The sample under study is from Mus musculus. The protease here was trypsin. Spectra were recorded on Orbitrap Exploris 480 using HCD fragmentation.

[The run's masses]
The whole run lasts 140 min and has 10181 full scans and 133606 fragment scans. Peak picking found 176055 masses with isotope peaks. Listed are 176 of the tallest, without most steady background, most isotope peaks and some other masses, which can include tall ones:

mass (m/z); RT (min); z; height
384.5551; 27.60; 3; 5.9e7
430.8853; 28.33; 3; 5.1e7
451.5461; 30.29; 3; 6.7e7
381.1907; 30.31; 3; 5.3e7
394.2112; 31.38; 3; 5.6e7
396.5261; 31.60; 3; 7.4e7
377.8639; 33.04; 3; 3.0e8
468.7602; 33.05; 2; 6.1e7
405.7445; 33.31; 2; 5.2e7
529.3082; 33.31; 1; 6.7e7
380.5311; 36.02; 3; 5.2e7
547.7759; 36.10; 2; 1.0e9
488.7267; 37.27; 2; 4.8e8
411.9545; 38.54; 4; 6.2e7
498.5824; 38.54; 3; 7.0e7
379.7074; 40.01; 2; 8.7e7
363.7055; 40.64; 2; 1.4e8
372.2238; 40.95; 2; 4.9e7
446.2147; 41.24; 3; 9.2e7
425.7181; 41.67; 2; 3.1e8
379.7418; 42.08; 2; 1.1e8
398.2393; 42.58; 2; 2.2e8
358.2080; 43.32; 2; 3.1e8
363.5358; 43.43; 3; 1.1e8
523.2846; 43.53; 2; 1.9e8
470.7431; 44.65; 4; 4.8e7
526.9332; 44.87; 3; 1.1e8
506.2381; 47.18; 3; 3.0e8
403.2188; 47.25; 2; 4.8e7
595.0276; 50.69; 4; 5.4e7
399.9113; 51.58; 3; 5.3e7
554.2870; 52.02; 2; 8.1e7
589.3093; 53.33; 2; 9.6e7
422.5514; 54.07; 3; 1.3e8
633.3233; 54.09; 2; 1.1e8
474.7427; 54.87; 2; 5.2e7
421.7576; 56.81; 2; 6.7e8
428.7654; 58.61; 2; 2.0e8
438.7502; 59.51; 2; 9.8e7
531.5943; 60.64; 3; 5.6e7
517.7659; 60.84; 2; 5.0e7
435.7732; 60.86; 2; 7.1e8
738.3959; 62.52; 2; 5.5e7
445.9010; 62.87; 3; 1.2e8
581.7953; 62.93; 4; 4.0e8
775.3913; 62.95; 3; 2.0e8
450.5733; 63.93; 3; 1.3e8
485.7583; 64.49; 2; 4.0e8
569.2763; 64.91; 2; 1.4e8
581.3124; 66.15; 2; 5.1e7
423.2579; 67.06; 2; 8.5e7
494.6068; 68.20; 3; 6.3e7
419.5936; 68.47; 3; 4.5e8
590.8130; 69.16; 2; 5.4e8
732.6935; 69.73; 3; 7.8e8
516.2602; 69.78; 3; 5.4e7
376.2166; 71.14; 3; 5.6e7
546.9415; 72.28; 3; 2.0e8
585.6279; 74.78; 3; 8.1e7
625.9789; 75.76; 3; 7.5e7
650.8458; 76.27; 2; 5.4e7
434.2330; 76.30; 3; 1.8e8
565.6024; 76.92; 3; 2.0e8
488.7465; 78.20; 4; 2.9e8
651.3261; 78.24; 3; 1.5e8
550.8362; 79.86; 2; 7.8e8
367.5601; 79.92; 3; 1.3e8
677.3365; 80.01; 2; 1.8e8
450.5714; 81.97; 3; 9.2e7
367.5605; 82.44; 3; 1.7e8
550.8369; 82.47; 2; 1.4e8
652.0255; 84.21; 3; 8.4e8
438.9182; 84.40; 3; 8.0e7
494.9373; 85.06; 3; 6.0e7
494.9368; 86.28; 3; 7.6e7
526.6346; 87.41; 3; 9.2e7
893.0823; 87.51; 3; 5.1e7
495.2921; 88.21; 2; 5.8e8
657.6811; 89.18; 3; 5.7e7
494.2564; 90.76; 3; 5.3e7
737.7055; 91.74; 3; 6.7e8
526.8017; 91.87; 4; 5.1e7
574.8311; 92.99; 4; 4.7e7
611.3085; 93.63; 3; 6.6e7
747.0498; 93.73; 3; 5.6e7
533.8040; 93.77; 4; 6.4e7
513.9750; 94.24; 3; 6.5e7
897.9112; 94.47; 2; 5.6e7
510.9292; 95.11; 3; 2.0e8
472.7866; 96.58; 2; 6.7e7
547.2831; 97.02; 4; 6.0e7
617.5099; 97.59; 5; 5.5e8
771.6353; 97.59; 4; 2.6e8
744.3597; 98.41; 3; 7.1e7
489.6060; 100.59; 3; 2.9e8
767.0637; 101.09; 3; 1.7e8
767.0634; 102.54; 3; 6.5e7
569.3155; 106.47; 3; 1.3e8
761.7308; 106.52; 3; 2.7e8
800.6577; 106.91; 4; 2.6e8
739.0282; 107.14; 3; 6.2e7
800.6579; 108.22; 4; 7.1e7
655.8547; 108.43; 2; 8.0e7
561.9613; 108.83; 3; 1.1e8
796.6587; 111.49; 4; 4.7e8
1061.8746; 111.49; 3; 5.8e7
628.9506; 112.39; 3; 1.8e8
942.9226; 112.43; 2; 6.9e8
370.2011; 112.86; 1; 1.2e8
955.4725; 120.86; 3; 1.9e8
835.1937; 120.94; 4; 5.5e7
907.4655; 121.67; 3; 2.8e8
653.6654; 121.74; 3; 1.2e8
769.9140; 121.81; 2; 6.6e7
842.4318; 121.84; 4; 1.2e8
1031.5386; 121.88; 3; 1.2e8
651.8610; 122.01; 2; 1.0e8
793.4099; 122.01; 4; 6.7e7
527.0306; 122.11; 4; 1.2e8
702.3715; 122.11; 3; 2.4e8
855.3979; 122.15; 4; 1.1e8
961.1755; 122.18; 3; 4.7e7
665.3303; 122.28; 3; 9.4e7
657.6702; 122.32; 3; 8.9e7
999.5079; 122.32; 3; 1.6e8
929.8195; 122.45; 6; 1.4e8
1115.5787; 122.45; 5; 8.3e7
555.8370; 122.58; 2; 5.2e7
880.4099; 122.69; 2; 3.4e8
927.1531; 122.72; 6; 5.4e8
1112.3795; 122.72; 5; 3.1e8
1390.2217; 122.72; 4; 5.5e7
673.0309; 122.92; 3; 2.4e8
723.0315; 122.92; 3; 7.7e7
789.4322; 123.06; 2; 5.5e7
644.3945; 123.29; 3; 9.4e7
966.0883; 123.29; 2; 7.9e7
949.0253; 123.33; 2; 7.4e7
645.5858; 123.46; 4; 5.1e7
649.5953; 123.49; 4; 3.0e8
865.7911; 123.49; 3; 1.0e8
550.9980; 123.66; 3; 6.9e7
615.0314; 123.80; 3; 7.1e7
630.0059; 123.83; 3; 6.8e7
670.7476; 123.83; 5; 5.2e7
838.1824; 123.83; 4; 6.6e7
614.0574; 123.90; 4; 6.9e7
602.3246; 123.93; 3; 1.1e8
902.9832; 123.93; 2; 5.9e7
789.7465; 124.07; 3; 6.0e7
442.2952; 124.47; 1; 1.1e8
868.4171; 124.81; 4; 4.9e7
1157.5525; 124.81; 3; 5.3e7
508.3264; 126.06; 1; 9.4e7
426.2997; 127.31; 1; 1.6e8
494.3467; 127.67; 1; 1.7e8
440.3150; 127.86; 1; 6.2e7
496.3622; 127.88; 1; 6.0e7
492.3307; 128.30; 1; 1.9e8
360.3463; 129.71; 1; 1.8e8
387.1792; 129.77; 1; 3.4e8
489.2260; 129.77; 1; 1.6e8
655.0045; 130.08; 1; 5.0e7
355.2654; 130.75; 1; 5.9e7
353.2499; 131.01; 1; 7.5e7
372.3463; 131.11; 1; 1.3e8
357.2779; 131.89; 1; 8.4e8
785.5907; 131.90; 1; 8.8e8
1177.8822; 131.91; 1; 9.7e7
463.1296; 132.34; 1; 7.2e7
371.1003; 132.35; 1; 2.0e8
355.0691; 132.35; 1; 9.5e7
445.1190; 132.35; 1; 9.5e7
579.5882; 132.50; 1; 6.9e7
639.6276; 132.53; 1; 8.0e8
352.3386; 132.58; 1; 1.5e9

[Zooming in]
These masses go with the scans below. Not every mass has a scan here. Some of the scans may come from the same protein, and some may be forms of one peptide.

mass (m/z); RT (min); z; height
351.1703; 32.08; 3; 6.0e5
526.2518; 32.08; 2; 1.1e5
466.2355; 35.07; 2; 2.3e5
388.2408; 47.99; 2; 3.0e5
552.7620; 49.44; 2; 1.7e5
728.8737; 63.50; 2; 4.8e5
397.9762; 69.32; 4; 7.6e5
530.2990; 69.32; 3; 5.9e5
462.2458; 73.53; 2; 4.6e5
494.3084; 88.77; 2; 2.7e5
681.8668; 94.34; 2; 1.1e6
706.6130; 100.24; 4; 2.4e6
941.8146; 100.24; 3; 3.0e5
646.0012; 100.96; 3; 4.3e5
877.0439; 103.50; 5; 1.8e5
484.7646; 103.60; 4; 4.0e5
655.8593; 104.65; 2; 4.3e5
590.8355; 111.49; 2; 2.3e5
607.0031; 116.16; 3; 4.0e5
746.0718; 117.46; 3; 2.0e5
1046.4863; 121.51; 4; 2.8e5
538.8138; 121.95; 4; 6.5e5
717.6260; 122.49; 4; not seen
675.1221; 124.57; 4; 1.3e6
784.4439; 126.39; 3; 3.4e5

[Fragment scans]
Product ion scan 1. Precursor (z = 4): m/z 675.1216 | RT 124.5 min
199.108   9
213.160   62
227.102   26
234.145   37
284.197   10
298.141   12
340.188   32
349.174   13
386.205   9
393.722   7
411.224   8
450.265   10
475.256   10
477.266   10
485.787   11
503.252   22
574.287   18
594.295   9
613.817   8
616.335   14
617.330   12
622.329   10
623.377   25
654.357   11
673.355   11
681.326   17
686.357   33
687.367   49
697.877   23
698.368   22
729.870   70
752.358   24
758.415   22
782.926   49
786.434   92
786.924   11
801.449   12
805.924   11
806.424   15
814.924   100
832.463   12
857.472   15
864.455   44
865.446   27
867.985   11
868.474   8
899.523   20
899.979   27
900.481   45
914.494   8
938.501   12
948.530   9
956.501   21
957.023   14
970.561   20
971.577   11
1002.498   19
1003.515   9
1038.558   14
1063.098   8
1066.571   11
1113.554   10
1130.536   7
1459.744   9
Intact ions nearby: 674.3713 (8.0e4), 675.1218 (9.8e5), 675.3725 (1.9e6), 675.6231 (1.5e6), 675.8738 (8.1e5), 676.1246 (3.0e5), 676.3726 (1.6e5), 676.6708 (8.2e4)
Best match: IVAPELYIAVGISGAIQHLAGM[Oxidation]KDSK
Confidence: 0.99
Peak labels:
* 199.108 = int. PE-CO
* 213.160 = b(2)
* 227.102 = int. PE
* 234.145 = y(2)
* 284.197 = b(3)
* 298.141 = int. APE
* 340.188 = int. PEL
* 349.174 = y(3)
* 411.224 = int. APEL
* 477.266 = y(4)
* 503.252 = int. PELY
* 613.817 = y(11)-NH3²⁺
* 616.335 = int. PELYI
* 622.329 = y(11)²⁺
* 623.377 = b(6)
* 654.357 = y(13)-CH4SO²⁺
* 681.326 = y(6)
* 686.357 = y(13)²⁺
* 687.367 = int. PELYIA
* 697.877 = y(14)-CH4SO²⁺
* 729.870 = y(14)²⁺
* 752.358 = y(7)
* 782.926 = y(16)-CH4SO²⁺
* 786.434 = b(7)
* 801.449 = y(8)-CH4SO
* 805.924 = y(16)-H2O²⁺
* 806.424 = y(16)-H2O²⁺+i
* 814.924 = y(16)²⁺
* 832.463 = y(17)-CH4SO²⁺
* 864.455 = y(17)²⁺
* 865.446 = y(8)
* 899.523 = b(8)
* 899.979 = y(18)²⁺
* 900.481 = y(18)²⁺+i
* 938.501 = y(9)-CH4SO
* 970.561 = b(9)
* 1002.498 = y(9)
* 1066.571 = y(10)-CH4SO

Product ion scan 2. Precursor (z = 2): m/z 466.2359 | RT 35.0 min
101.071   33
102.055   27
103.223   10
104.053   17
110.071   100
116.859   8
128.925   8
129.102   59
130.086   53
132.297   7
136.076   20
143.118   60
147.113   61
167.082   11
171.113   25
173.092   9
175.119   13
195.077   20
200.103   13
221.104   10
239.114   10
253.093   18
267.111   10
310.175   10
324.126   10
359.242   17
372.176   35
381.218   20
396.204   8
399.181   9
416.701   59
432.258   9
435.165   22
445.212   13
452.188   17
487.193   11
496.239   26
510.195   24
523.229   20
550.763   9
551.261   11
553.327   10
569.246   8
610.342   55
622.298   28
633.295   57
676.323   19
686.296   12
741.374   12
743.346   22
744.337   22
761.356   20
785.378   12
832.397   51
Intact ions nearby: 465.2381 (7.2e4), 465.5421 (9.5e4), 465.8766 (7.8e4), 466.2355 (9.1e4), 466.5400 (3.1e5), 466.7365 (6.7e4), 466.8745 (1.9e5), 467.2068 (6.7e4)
Best match: VAQHDAYK
Confidence: 0.99
Peak labels:
* 101.071 = Q immonium
* 110.071 = H immonium
* 129.102 = y(1)-H2O
* 130.086 = y(1)-NH3
* 136.076 = Y immonium
* 143.118 = a(2)
* 147.113 = y(1)
* 171.113 = b(2)
* 200.103 = int. AQ
* 253.093 = int. HD
* 310.175 = y(2)
* 372.176 = y(6)-H2O²⁺
* 381.218 = y(3)
* 416.701 = y(7)²⁺
* 452.188 = int. AQHD
* 487.193 = int. HDAY
* 496.239 = y(4)
* 551.261 = b(5)
* 622.298 = b(6)
* 633.295 = y(5)
* 743.346 = y(6)-H2O
* 744.337 = y(6)-NH3
* 761.356 = y(6)
* 832.397 = y(7)

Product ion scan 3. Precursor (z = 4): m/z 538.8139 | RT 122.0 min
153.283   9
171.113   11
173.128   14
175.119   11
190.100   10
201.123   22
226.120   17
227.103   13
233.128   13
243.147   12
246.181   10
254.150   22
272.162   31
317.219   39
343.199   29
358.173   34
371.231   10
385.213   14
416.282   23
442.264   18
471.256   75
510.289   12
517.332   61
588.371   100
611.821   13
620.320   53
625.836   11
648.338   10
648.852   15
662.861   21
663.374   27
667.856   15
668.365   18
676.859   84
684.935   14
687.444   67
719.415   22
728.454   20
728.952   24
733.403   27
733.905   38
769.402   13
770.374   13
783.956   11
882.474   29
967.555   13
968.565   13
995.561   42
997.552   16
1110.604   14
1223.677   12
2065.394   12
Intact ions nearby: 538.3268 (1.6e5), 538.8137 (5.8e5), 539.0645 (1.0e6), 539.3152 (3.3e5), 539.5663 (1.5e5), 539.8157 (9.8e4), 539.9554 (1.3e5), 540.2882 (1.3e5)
Best match: NKDLPESALRDLIVATVAVK
Confidence: 0.99
Peak labels:
* 171.113 = int. VA
* 173.128 = int. TV-CO
* 201.123 = int. TV
* 226.120 = b(2)-NH3
* 227.103 = int. PE
* 243.147 = b(2)
* 246.181 = y(2)
* 254.150 = int. SAL-H2O
* 272.162 = int. SAL
* 317.219 = y(3)
* 343.199 = int. ATVA
* 358.173 = b(3)
* 371.231 = int. VATV
* 416.282 = y(4)
* 471.256 = b(4)
* 517.332 = y(5)
* 588.371 = y(6)
* 620.320 = b(11)²⁺
* 667.856 = b(12)-H2O²⁺
* 676.859 = b(12)²⁺
* 684.935 = y(13)²⁺
* 687.444 = y(7)
* 728.454 = y(14)²⁺
* 728.952 = y(14)²⁺+i
* 733.403 = b(13)²⁺
* 733.905 = b(13)²⁺+i
* 783.956 = y(15)-H2O²⁺

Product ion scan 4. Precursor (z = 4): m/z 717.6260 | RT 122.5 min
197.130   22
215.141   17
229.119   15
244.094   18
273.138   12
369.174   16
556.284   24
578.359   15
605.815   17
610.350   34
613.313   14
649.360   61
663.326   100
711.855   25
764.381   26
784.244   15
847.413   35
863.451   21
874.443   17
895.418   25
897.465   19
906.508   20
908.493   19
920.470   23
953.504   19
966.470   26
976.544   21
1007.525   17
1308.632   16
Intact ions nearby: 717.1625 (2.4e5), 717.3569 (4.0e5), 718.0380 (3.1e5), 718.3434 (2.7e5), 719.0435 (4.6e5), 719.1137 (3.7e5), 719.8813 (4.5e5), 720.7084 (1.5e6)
Best match: RDFVDHIDLVDPVDGVVLVDPEYLK
Confidence: 0.90
Peak labels:
* 197.130 = int. PV
* 229.119 = int. ID
* 369.174 = int. PVDG
* 556.284 = b(9)²⁺
* 605.815 = b(10)²⁺
* 649.360 = y(5)
* 663.326 = b(11)²⁺
* 711.855 = b(12)²⁺
* 764.381 = y(6)
* 847.413 = b(15)²⁺
* 863.451 = y(7)
* 976.544 = y(8)
* 1308.632 = b(11)-NH3

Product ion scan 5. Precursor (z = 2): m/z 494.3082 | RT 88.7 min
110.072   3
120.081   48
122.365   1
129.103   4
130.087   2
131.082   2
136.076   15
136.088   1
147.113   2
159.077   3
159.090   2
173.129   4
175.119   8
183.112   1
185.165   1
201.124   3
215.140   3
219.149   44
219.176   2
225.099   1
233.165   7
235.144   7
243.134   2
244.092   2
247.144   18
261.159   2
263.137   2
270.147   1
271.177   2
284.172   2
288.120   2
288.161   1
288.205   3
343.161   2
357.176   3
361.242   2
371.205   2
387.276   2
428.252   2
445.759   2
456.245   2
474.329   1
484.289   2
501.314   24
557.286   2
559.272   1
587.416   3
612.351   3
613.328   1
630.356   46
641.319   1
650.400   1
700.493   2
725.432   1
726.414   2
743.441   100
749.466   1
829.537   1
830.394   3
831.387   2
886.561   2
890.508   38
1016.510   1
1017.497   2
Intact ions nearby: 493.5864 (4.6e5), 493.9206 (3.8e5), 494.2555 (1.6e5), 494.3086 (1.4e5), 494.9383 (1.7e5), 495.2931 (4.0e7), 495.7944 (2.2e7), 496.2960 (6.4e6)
Best match: TGEILLTLK
Confidence: 0.90
Peak labels:
* 129.103 = y(1)-H2O
* 130.087 = y(1)-NH3
* 131.082 = a(2)
* 147.113 = y(1)
* 159.077 = b(2)
* 288.120 = b(3)
* 361.242 = y(3)
* 474.329 = y(4)
* 587.416 = y(5)
* 700.493 = y(6)
* 829.537 = y(7)
* 886.561 = y(8)
Further peaks fit a co-eluting peptide: VFLENVIR, 2+, precursor 495.29. Ions: y(1) 175.119, b(2) 247.144, y(2) 288.205, y(4) 501.314, y(5) 630.356, y(6) 743.441, y(7) 890.508

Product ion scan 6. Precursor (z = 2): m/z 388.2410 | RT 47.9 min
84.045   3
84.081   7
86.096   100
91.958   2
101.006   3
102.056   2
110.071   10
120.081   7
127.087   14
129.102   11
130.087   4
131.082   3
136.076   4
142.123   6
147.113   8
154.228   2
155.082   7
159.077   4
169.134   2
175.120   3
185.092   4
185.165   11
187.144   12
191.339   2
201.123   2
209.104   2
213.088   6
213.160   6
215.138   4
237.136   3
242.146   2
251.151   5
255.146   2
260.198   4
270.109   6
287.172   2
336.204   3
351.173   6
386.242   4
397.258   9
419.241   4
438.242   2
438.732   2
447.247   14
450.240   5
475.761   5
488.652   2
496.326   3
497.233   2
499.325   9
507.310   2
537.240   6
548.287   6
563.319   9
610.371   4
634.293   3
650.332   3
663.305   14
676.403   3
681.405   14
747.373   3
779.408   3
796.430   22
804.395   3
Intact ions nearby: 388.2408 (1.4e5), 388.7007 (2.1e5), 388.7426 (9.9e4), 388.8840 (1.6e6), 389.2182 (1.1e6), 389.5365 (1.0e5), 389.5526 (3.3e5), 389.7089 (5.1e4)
Best match: VLIVGM[Oxidation]K
Confidence: 0.99
Peak labels:
* 84.081 = K-NH3 immonium
* 86.096 = L/I immonium
* 129.102 = y(1)-H2O
* 130.087 = y(1)-NH3
* 147.113 = y(1)
* 185.165 = a(2)
* 213.160 = b(2)
* 287.172 = y(3)-CH4SO
* 351.173 = y(3)
* 386.242 = y(4)-CH4SO
* 450.240 = y(4)
* 499.325 = y(5)-CH4SO
* 563.319 = y(5)
* 676.403 = y(6)
Further peaks fit a co-eluting peptide: ITGPDANVHLK, 3+, precursor 388.88. Ions: b(2) 215.138, y(2) 260.198, y(3) 397.258, y(4) 496.326, y(5) 610.371, y(6) 681.405, y(7) 796.430

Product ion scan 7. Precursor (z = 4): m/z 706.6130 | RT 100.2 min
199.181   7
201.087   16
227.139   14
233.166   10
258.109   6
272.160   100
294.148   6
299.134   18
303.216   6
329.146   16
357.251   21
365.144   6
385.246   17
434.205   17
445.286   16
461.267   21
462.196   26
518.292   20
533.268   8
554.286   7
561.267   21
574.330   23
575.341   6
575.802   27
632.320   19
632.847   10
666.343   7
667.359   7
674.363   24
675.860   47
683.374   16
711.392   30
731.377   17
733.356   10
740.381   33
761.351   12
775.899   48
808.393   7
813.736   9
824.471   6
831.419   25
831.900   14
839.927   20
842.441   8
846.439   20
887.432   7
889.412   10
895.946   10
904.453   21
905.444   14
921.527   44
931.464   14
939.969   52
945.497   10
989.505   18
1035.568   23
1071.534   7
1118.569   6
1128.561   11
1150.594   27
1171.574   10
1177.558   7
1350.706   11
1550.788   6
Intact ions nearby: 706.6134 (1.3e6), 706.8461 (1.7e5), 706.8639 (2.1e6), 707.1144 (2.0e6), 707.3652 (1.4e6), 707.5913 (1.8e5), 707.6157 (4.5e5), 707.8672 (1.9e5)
Best match: TGLIPSNYVAEQAESIDNPLHEAAKR
Confidence: 0.99
Peak labels:
* 201.087 = int. AE
* 258.109 = int. EQ
* 272.160 = b(3)
* 299.134 = int. PSN
* 303.216 = y(2)
* 329.146 = int. AEQ
* 357.251 = a(4)
* 365.144 = int. SNY
* 385.246 = b(4)
* 445.286 = y(4)
* 461.267 = y(8)²⁺
* 462.196 = int. PSNY
* 518.292 = y(9)²⁺
* 561.267 = int. PSNYV
* 574.330 = y(5)
* 575.802 = y(10)²⁺
* 666.343 = b(7)-NH3
* 675.860 = y(12)²⁺
* 683.374 = b(7)
* 711.392 = y(6)
* 731.377 = y(13)-H2O²⁺
* 740.381 = y(13)²⁺
* 775.899 = y(14)²⁺
* 813.736 = y(22)³⁺
* 824.471 = y(7)
* 831.419 = y(15)-NH3²⁺
* 839.927 = y(15)²⁺
* 846.439 = b(8)
* 895.946 = y(16)-NH3²⁺
* 904.453 = y(16)²⁺
* 921.527 = y(8)
* 931.464 = y(17)-NH3²⁺
* 939.969 = y(17)²⁺
* 945.497 = b(9)
* 989.505 = y(18)²⁺
* 1035.568 = y(9)
* 1128.561 = b(11)-NH3
* 1150.594 = y(10)
* 1171.574 = y(21)²⁺
* 1350.706 = y(12)
* 1550.788 = y(14)

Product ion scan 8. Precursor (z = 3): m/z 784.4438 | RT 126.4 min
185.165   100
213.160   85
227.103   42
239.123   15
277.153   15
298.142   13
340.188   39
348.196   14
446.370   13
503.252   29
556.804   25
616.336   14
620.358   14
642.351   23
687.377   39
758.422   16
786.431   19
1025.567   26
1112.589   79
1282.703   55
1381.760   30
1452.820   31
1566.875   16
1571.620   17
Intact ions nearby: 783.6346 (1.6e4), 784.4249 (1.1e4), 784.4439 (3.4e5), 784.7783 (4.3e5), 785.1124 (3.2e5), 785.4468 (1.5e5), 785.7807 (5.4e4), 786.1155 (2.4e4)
Against scan 1, the neutral mass is about 346.15 Da lighter. Recurring here: that scan's b(2) and b(7). Moved by the same mass, divided by the ion's charge: scan 1's y(14)²⁺ to 556.804 (y(11)²⁺ here).
Best match: IVAPELYIAVGISGAIQHLAGMK
Confidence: 0.90
Peak labels:
* 185.165 = a(2)
* 213.160 = b(2)
* 227.103 = int. PE
* 298.142 = int. APE
* 340.188 = int. PEL
* 348.196 = int. YIA
* 503.252 = int. PELY
* 556.804 = y(11)²⁺
* 616.336 = int. PELYI
* 687.377 = int. PELYIA
* 786.431 = b(7)
* 1025.567 = y(10)
* 1112.589 = y(11)
* 1282.703 = y(13)
* 1381.760 = y(14)
* 1452.820 = y(15)

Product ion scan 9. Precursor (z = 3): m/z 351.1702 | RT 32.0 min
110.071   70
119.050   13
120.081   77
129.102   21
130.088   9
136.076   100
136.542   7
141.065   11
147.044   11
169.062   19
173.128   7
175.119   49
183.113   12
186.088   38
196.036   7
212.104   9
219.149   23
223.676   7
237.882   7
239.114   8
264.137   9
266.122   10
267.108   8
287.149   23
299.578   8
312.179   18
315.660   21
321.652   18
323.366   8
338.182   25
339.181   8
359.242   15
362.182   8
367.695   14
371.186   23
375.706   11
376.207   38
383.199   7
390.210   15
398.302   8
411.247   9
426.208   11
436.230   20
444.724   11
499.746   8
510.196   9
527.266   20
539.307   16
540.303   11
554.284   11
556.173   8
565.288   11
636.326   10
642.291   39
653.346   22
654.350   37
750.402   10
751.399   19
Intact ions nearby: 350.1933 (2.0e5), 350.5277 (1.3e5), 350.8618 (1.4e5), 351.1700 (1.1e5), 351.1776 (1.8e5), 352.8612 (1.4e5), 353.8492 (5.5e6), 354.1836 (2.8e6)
Best match: YFVDHNTR
Confidence: 0.99
Peak labels:
* 110.071 = H immonium
* 120.081 = F immonium
* 136.076 = Y immonium
* 175.119 = y(1)
* 264.137 = y(4)²⁺
* 321.652 = y(5)²⁺
* 362.182 = y(6)-H2O²⁺
* 371.186 = y(6)²⁺
* 390.210 = y(3)
* 444.724 = y(7)²⁺
* 527.266 = y(4)
* 642.291 = y(5)

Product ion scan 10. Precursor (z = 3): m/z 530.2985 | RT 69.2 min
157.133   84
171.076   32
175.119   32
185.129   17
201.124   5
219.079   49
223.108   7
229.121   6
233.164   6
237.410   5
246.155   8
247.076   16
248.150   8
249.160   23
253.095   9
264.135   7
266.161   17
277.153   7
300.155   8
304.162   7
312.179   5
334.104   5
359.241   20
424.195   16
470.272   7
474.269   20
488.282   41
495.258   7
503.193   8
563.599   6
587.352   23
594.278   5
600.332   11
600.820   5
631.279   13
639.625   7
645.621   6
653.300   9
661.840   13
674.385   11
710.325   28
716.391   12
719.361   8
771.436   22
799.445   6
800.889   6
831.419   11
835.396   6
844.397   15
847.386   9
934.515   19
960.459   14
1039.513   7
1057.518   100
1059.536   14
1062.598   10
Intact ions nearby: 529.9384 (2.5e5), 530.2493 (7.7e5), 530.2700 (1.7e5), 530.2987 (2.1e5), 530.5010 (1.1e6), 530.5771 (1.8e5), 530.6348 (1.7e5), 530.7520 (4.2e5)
Best match: YIIHKYPSLGLER
Confidence: 0.99
Peak labels:
* 175.119 = y(1)
* 249.160 = a(2)
* 277.153 = b(2)
* 304.162 = y(2)
* 474.269 = y(4)
* 587.352 = y(5)
* 600.332 = y(10)²⁺
* 674.385 = y(6)
* 771.436 = y(7)
* 1062.598 = y(9)
Further peaks fit a co-eluting peptide: ALDMSYDHKPEDEVELAR, 4+, precursor 530.25. Ions: b(2) 185.129, y(2) 246.155, b(3) 300.155, y(3) 359.241, y(4) 488.282, y(6) 716.391, y(7) 831.419, y(8) 960.459, y(9) 1057.518

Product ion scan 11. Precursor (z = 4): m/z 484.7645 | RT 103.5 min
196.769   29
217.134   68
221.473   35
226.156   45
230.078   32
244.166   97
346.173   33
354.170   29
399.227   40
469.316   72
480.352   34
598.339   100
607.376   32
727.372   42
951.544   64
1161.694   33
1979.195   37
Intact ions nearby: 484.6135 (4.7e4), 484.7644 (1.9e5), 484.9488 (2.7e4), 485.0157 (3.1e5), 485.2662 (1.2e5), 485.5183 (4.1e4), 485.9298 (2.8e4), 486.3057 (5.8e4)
Best match: GGDVAVELPFTLMHPKPK
Confidence: 0.90
Peak labels:
* 226.156 = y(2)-H2O
* 230.078 = b(3)
* 244.166 = y(2)
* 399.227 = y(10)³⁺
* 469.316 = y(4)
* 598.339 = y(10)²⁺
* 951.544 = y(8)

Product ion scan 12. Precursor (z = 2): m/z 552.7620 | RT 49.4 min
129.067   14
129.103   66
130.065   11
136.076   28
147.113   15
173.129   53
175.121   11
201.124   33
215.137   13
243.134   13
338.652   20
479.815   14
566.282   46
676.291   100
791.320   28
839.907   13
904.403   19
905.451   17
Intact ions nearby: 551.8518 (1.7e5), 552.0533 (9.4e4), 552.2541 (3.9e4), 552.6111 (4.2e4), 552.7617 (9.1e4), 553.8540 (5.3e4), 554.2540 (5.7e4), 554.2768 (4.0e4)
Best match: SLIDPDSDSR
Confidence: 0.90
Peak labels:
* 173.129 = a(2)
* 175.121 = y(1)
* 201.124 = b(2)
* 338.652 = y(6)²⁺
* 676.291 = y(6)
* 791.320 = y(7)
* 904.403 = y(8)

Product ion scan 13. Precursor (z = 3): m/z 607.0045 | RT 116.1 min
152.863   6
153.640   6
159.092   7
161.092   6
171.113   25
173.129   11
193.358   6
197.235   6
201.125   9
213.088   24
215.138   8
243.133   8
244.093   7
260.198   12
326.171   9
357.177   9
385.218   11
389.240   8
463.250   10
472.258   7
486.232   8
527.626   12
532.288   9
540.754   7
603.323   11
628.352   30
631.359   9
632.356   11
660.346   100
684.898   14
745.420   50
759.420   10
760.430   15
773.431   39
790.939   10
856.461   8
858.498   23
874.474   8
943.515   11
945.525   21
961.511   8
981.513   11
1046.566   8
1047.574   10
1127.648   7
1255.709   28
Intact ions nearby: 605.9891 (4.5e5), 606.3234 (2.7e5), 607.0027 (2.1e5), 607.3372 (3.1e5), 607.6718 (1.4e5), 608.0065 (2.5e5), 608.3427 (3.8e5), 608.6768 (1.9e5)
Best match: RIDFAGLTSLNELEIK
Confidence: 0.99
Peak labels:
* 171.113 = int. GL
* 173.129 = int. SL-CO
* 201.125 = int. SL
* 215.138 = int. LT
* 243.133 = int. EL
* 244.093 = int. NE
* 260.198 = y(2)
* 357.177 = int. LNE
* 385.218 = b(3)
* 389.240 = y(3)
* 472.258 = b(9)-H2O²⁺
* 532.288 = b(4)
* 603.323 = b(5)
* 631.359 = y(5)
* 632.356 = a(6)
* 660.346 = b(6)
* 745.420 = y(6)
* 773.431 = b(7)
* 856.461 = b(8)-H2O
* 858.498 = y(7)
* 874.474 = b(8)
* 943.515 = b(9)-H2O
* 945.525 = y(8)
* 961.511 = b(9)
* 1046.566 = y(9)
* 1047.574 = y(9)+i

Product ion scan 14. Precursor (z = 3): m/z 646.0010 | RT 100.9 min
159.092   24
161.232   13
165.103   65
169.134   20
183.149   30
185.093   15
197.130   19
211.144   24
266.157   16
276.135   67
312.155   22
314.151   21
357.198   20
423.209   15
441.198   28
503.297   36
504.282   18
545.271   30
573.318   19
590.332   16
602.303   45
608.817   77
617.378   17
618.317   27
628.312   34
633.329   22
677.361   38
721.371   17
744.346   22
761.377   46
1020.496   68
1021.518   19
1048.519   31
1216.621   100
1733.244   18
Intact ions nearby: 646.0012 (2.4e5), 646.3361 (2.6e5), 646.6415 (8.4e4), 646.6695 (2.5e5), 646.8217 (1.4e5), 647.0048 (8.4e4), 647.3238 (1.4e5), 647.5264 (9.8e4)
Best match: FQFSPLPVDEVSSPMKK
Confidence: 0.90
Peak labels:
* 276.135 = b(2)
* 312.155 = int. PVD
* 423.209 = b(3)
* 441.198 = int. PVDE
* 503.297 = y(4)
* 573.318 = y(5)-NH3
* 590.332 = y(5)
* 608.817 = y(11)²⁺
* 677.361 = y(6)
* 1020.496 = y(9)
* 1216.621 = y(11)

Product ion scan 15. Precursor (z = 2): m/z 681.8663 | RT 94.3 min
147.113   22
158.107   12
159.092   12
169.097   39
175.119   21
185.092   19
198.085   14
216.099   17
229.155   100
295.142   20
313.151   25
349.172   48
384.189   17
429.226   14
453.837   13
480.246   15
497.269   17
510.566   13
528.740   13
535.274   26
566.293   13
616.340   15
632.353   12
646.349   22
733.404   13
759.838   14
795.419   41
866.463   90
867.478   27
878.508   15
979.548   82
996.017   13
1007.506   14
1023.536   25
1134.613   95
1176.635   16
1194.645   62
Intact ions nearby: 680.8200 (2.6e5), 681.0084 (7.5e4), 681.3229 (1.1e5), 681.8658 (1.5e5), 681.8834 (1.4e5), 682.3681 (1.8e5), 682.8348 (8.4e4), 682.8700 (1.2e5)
Best match: APSQLALFSVSDK
Confidence: 0.99
Peak labels:
* 147.113 = y(1)
* 169.097 = b(2)
* 185.092 = int. PS
* 216.099 = int. SQ
* 295.142 = int. PSQ-H2O
* 313.151 = int. PSQ
* 349.172 = y(3)
* 384.189 = b(4)
* 480.246 = b(5)-NH3
* 497.269 = b(5)
* 535.274 = y(5)
* 646.349 = y(12)²⁺
* 795.419 = y(7)
* 866.463 = y(8)
* 979.548 = y(9)
* 1176.635 = y(11)-H2O
* 1194.645 = y(11)

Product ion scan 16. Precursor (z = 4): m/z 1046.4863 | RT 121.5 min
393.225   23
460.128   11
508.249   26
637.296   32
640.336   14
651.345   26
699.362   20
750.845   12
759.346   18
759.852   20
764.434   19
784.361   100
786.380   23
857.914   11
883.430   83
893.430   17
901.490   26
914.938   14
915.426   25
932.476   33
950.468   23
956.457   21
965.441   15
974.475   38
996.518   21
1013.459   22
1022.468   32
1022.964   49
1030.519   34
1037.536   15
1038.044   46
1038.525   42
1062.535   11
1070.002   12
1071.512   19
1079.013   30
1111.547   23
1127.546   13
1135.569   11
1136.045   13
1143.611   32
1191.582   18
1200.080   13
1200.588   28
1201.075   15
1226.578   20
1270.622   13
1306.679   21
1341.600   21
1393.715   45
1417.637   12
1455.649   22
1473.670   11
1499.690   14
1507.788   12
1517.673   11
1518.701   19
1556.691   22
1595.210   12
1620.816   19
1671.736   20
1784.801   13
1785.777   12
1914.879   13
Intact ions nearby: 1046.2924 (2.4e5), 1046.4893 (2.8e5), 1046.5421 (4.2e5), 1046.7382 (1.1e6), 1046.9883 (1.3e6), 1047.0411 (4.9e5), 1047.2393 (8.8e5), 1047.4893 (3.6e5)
Best match: EEPPHREVPESETPVDTNLIELDTNDDDIVFEDFAR
Confidence: 0.99
Peak labels:
* 393.225 = y(3)
* 508.249 = y(4)
* 637.296 = y(5)
* 640.336 = int. PVDTNL
* 750.845 = b(13)-NH3²⁺
* 759.346 = b(13)²⁺
* 759.852 = b(13)²⁺+i
* 784.361 = y(6)
* 883.430 = y(7)
* 914.938 = b(16)²⁺
* 956.457 = b(8)-H2O
* 965.441 = b(17)²⁺
* 974.475 = b(8)
* 996.518 = y(8)
* 1013.459 = b(18)-H2O²⁺
* 1022.468 = b(18)²⁺
* 1022.964 = b(18)²⁺+i
* 1070.002 = b(19)-H2O²⁺
* 1071.512 = b(9)
* 1079.013 = b(19)²⁺
* 1111.547 = y(9)
* 1127.546 = y(19)²⁺
* 1135.569 = b(20)²⁺
* 1191.582 = b(21)-NH3²⁺
* 1200.080 = b(21)²⁺
* 1200.588 = b(10)
* 1226.578 = y(10)
* 1341.600 = y(11)
* 1455.649 = y(12)
* 1499.690 = b(13)-H2O
* 1517.673 = b(13)
* 1556.691 = y(13)
* 1671.736 = y(14)
* 1784.801 = y(15)

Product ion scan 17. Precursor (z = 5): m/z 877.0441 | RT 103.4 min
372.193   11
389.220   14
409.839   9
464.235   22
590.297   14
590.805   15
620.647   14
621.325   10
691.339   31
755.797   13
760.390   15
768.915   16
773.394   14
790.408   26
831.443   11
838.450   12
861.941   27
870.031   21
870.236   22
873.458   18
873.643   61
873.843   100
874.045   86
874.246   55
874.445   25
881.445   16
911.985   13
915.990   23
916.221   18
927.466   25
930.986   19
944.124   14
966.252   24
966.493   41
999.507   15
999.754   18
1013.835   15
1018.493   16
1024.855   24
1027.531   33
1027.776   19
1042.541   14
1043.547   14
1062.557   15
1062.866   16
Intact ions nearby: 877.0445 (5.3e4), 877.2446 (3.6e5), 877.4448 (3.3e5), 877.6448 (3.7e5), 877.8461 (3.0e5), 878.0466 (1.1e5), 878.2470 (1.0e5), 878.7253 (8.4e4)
Best match: QFLMSDKPLHLEASLDKEIYYHGEPISVNVHVTNNTNK
Confidence: 0.60
Could also be: none of these [0.40]
Peak labels:
* 372.193 = b(3)-NH3
* 389.220 = b(3)
* 464.235 = y(8)²⁺
* 590.297 = y(5)
* 590.805 = b(10)-NH3²⁺
* 620.647 = y(17)³⁺
* 691.339 = y(6)
* 760.390 = y(14)-NH3²⁺
* 768.915 = y(14)²⁺
* 773.394 = y(7)-NH3
* 790.408 = y(7)
* 861.941 = y(16)²⁺
* 873.458 = prec-H2O⁵⁺
* 873.643 = prec-NH3⁵⁺
* 873.843 = prec-NH3⁵⁺+i
* 874.045 = prec-NH3⁵⁺+2i
* 874.246 = prec-NH3⁵⁺+3i
* 927.466 = y(8)
* 1042.541 = b(9)-H2O
* 1043.547 = b(9)-H2O+i

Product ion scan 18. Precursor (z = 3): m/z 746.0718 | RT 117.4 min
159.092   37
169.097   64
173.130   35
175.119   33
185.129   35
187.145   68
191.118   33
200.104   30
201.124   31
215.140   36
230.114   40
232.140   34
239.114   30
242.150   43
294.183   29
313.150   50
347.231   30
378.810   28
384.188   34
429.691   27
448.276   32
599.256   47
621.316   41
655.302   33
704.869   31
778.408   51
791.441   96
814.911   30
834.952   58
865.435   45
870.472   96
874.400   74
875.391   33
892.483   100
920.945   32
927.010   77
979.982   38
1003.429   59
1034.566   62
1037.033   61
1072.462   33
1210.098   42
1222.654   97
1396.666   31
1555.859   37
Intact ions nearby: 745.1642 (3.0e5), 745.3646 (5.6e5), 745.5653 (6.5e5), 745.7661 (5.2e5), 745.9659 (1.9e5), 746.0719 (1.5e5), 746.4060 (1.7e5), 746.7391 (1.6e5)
Compared with scan 15, this peptide measures about 873.48 Da heavier. Shared peaks include that scan's b(2) and b(4). Shifted by that mass: scan 15's y(3) to 1222.654 (y(11) here).
Best match: APSQLALFSVSDKTGLVEFAR
Confidence: 0.99
Peak labels:
* 169.097 = b(2)
* 175.119 = y(1)
* 313.150 = int. PSQ
* 384.188 = b(4)
* 704.869 = y(13)²⁺
* 778.408 = y(14)²⁺
* 791.441 = y(7)
* 834.952 = y(15)²⁺
* 870.472 = y(16)²⁺
* 892.483 = y(8)
* 927.010 = y(17)²⁺
* 1034.566 = y(19)²⁺
* 1222.654 = y(11)

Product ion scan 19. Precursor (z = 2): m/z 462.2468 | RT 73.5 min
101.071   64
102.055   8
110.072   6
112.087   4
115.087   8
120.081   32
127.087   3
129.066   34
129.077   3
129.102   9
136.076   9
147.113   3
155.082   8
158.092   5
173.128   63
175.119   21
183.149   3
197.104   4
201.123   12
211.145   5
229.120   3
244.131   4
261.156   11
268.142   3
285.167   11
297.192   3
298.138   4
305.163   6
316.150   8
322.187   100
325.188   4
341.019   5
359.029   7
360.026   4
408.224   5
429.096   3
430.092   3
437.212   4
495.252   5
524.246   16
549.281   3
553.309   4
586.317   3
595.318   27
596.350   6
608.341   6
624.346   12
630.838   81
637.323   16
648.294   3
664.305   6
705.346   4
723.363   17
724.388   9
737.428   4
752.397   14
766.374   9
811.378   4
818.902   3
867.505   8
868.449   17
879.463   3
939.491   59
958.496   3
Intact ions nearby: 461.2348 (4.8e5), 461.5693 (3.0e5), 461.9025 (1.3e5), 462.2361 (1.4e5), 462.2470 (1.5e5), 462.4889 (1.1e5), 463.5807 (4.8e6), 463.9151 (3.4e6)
Best match: SLDLSFNK
Confidence: 0.99
Peak labels:
* 120.081 = F immonium
* 129.102 = y(1)-H2O
* 147.113 = y(1)
* 173.128 = a(2)
* 201.123 = b(2)
* 244.131 = y(2)-NH3
* 261.156 = y(2)
* 298.138 = b(3)-H2O
* 316.150 = b(3)
* 408.224 = y(3)
* 495.252 = y(4)
* 608.341 = y(5)
* 723.363 = y(6)

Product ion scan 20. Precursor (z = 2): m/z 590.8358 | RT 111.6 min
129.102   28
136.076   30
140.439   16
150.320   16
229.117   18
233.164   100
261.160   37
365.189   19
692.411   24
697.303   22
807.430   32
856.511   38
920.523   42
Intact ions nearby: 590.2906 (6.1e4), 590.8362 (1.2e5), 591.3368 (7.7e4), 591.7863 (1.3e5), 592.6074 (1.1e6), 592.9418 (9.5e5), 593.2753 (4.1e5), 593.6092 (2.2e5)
Best match: LFLDITLM[Oxidation]AK
Confidence: 0.90
Peak labels:
* 129.102 = y(1)-H2O
* 233.164 = a(2)
* 261.160 = b(2)
* 365.189 = y(3)
* 692.411 = y(6)
* 807.430 = y(7)
* 920.523 = y(8)

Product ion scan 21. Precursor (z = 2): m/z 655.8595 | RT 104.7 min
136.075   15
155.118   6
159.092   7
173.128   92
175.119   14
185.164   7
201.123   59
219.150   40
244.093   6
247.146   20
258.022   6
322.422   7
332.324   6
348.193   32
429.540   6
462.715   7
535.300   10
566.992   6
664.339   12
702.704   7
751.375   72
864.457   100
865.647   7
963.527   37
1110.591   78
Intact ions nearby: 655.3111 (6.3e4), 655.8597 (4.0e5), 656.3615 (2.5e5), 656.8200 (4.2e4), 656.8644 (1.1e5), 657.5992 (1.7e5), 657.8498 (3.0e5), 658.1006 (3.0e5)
Best match: TVFVLSENFVR
Confidence: 0.99
Peak labels:
* 173.128 = a(2)
* 175.119 = y(1)
* 201.123 = b(2)
* 219.150 = int. VF-CO
* 244.093 = int. EN
* 247.146 = int. VF
* 348.193 = b(3)
* 535.300 = y(4)
* 664.339 = y(5)
* 751.375 = y(6)
* 864.457 = y(7)
* 963.527 = y(8)
* 1110.591 = y(9)

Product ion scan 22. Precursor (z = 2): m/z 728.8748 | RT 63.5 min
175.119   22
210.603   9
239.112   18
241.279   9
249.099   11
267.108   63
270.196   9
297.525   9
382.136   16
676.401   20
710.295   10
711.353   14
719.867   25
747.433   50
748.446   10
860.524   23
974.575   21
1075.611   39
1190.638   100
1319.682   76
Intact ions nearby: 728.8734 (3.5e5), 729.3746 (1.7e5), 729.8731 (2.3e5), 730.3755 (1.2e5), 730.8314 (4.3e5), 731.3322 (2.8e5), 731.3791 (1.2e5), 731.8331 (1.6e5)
Best match: HEDTNLASSTLLR
Confidence: 0.80
Could also be: HEDTNLASSTILR [0.15]
Peak labels, assuming the first:
* 175.119 = y(1)
* 239.112 = a(2)
* 249.099 = b(2)-H2O
* 267.108 = b(2)
* 382.136 = b(3)
* 676.401 = y(6)
* 719.867 = prec-H2O²⁺
* 747.433 = y(7)
* 860.524 = y(8)
* 1075.611 = y(10)
* 1190.638 = y(11)
* 1319.682 = y(12)

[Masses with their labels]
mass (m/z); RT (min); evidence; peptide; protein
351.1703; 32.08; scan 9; YFVDHNTR; Wwp1 (or a close relative)
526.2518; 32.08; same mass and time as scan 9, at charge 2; YFVDHNTR; Wwp1 (or a close relative)
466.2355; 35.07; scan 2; VAQHDAYK; Etfa
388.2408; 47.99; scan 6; VLIVGM[Oxidation]K; Sae1
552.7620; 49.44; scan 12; SLIDPDSDSR; Wwp1
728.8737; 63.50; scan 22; HEDTNLASSTLLR (I or L uncertain); Arrb1 (or a close relative)
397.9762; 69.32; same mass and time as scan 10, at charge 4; YIIHKYPSLGLER; Hp1bp3
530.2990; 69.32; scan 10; YIIHKYPSLGLER; Hp1bp3
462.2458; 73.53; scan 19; SLDLSFNK; Tlr2
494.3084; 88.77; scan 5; TGEILLTLK; Tlr2
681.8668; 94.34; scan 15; APSQLALFSVSDK; Atic
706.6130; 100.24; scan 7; TGLIPSNYVAEQAESIDNPLHEAAKR; Ostf1
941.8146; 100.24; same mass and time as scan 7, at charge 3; TGLIPSNYVAEQAESIDNPLHEAAKR; Ostf1
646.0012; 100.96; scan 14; FQFSPLPVDEVSSPMKK; Tlr2
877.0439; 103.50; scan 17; QFLMSDKPLHLEASLDKEIYYHGEPISVNVHVTNNTNK (uncertain); Arrb1, if the peptide is right
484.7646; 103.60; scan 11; GGDVAVELPFTLMHPKPK; a variant or close relative of Arrb1
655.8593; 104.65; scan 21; TVFVLSENFVR; Tlr2
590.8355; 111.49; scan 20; LFLDITLM[Oxidation]AK; Ly86
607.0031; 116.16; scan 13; RIDFAGLTSLNELEIK; Tlr2
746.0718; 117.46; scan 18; APSQLALFSVSDKTGLVEFAR; Atic
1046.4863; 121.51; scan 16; EEPPHREVPESETPVDTNLIELDTNDDDIVFEDFAR; Arrb1
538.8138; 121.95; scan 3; NKDLPESALRDLIVATVAVK; Atic
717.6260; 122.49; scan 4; RDFVDHIDLVDPVDGVVLVDPEYLK; Arrb1
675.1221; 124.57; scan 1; IVAPELYIAVGISGAIQHLAGM[Oxidation]KDSK; Etfa
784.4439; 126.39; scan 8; IVAPELYIAVGISGAIQHLAGMK; Etfa

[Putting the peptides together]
- Scans 1, 2 and 8: 3 peptides of Electron transfer flavoprotein subunit alpha, mitochondrial (Etfa, Q99LC5). These scans cover residues 78-85 and 269-294 of its 333 residues.
- Scans 3, 15 and 18: 3 peptides of Bifunctional purine biosynthesis protein ATIC (Atic, Q9CWJ9). These scans cover residues 2-22 and 407-426 of its 592 residues.
- Scans 4, 11, 16 and 22: 4 peptides of Beta-arrestin-1 (Arrb1, Q8BWG8) or of its close relatives. Scan 17 may belong here too.
- Scans 5, 13, 14, 19 and 21: 5 peptides of Toll-like receptor 2 (Tlr2, Q9QUN7). These scans cover residues 56-63, 167-182, 237-253, 405-413 and 699-709 of its 784 residues.
- Scans 9 and 12: 2 peptides of NEDD4-like E3 ubiquitin-protein ligase WWP1 (Wwp1, Q8BZZ3). These scans cover residues 308-317 and 509-516 of its 918 residues. 1 of the peptides could also come from a close relative.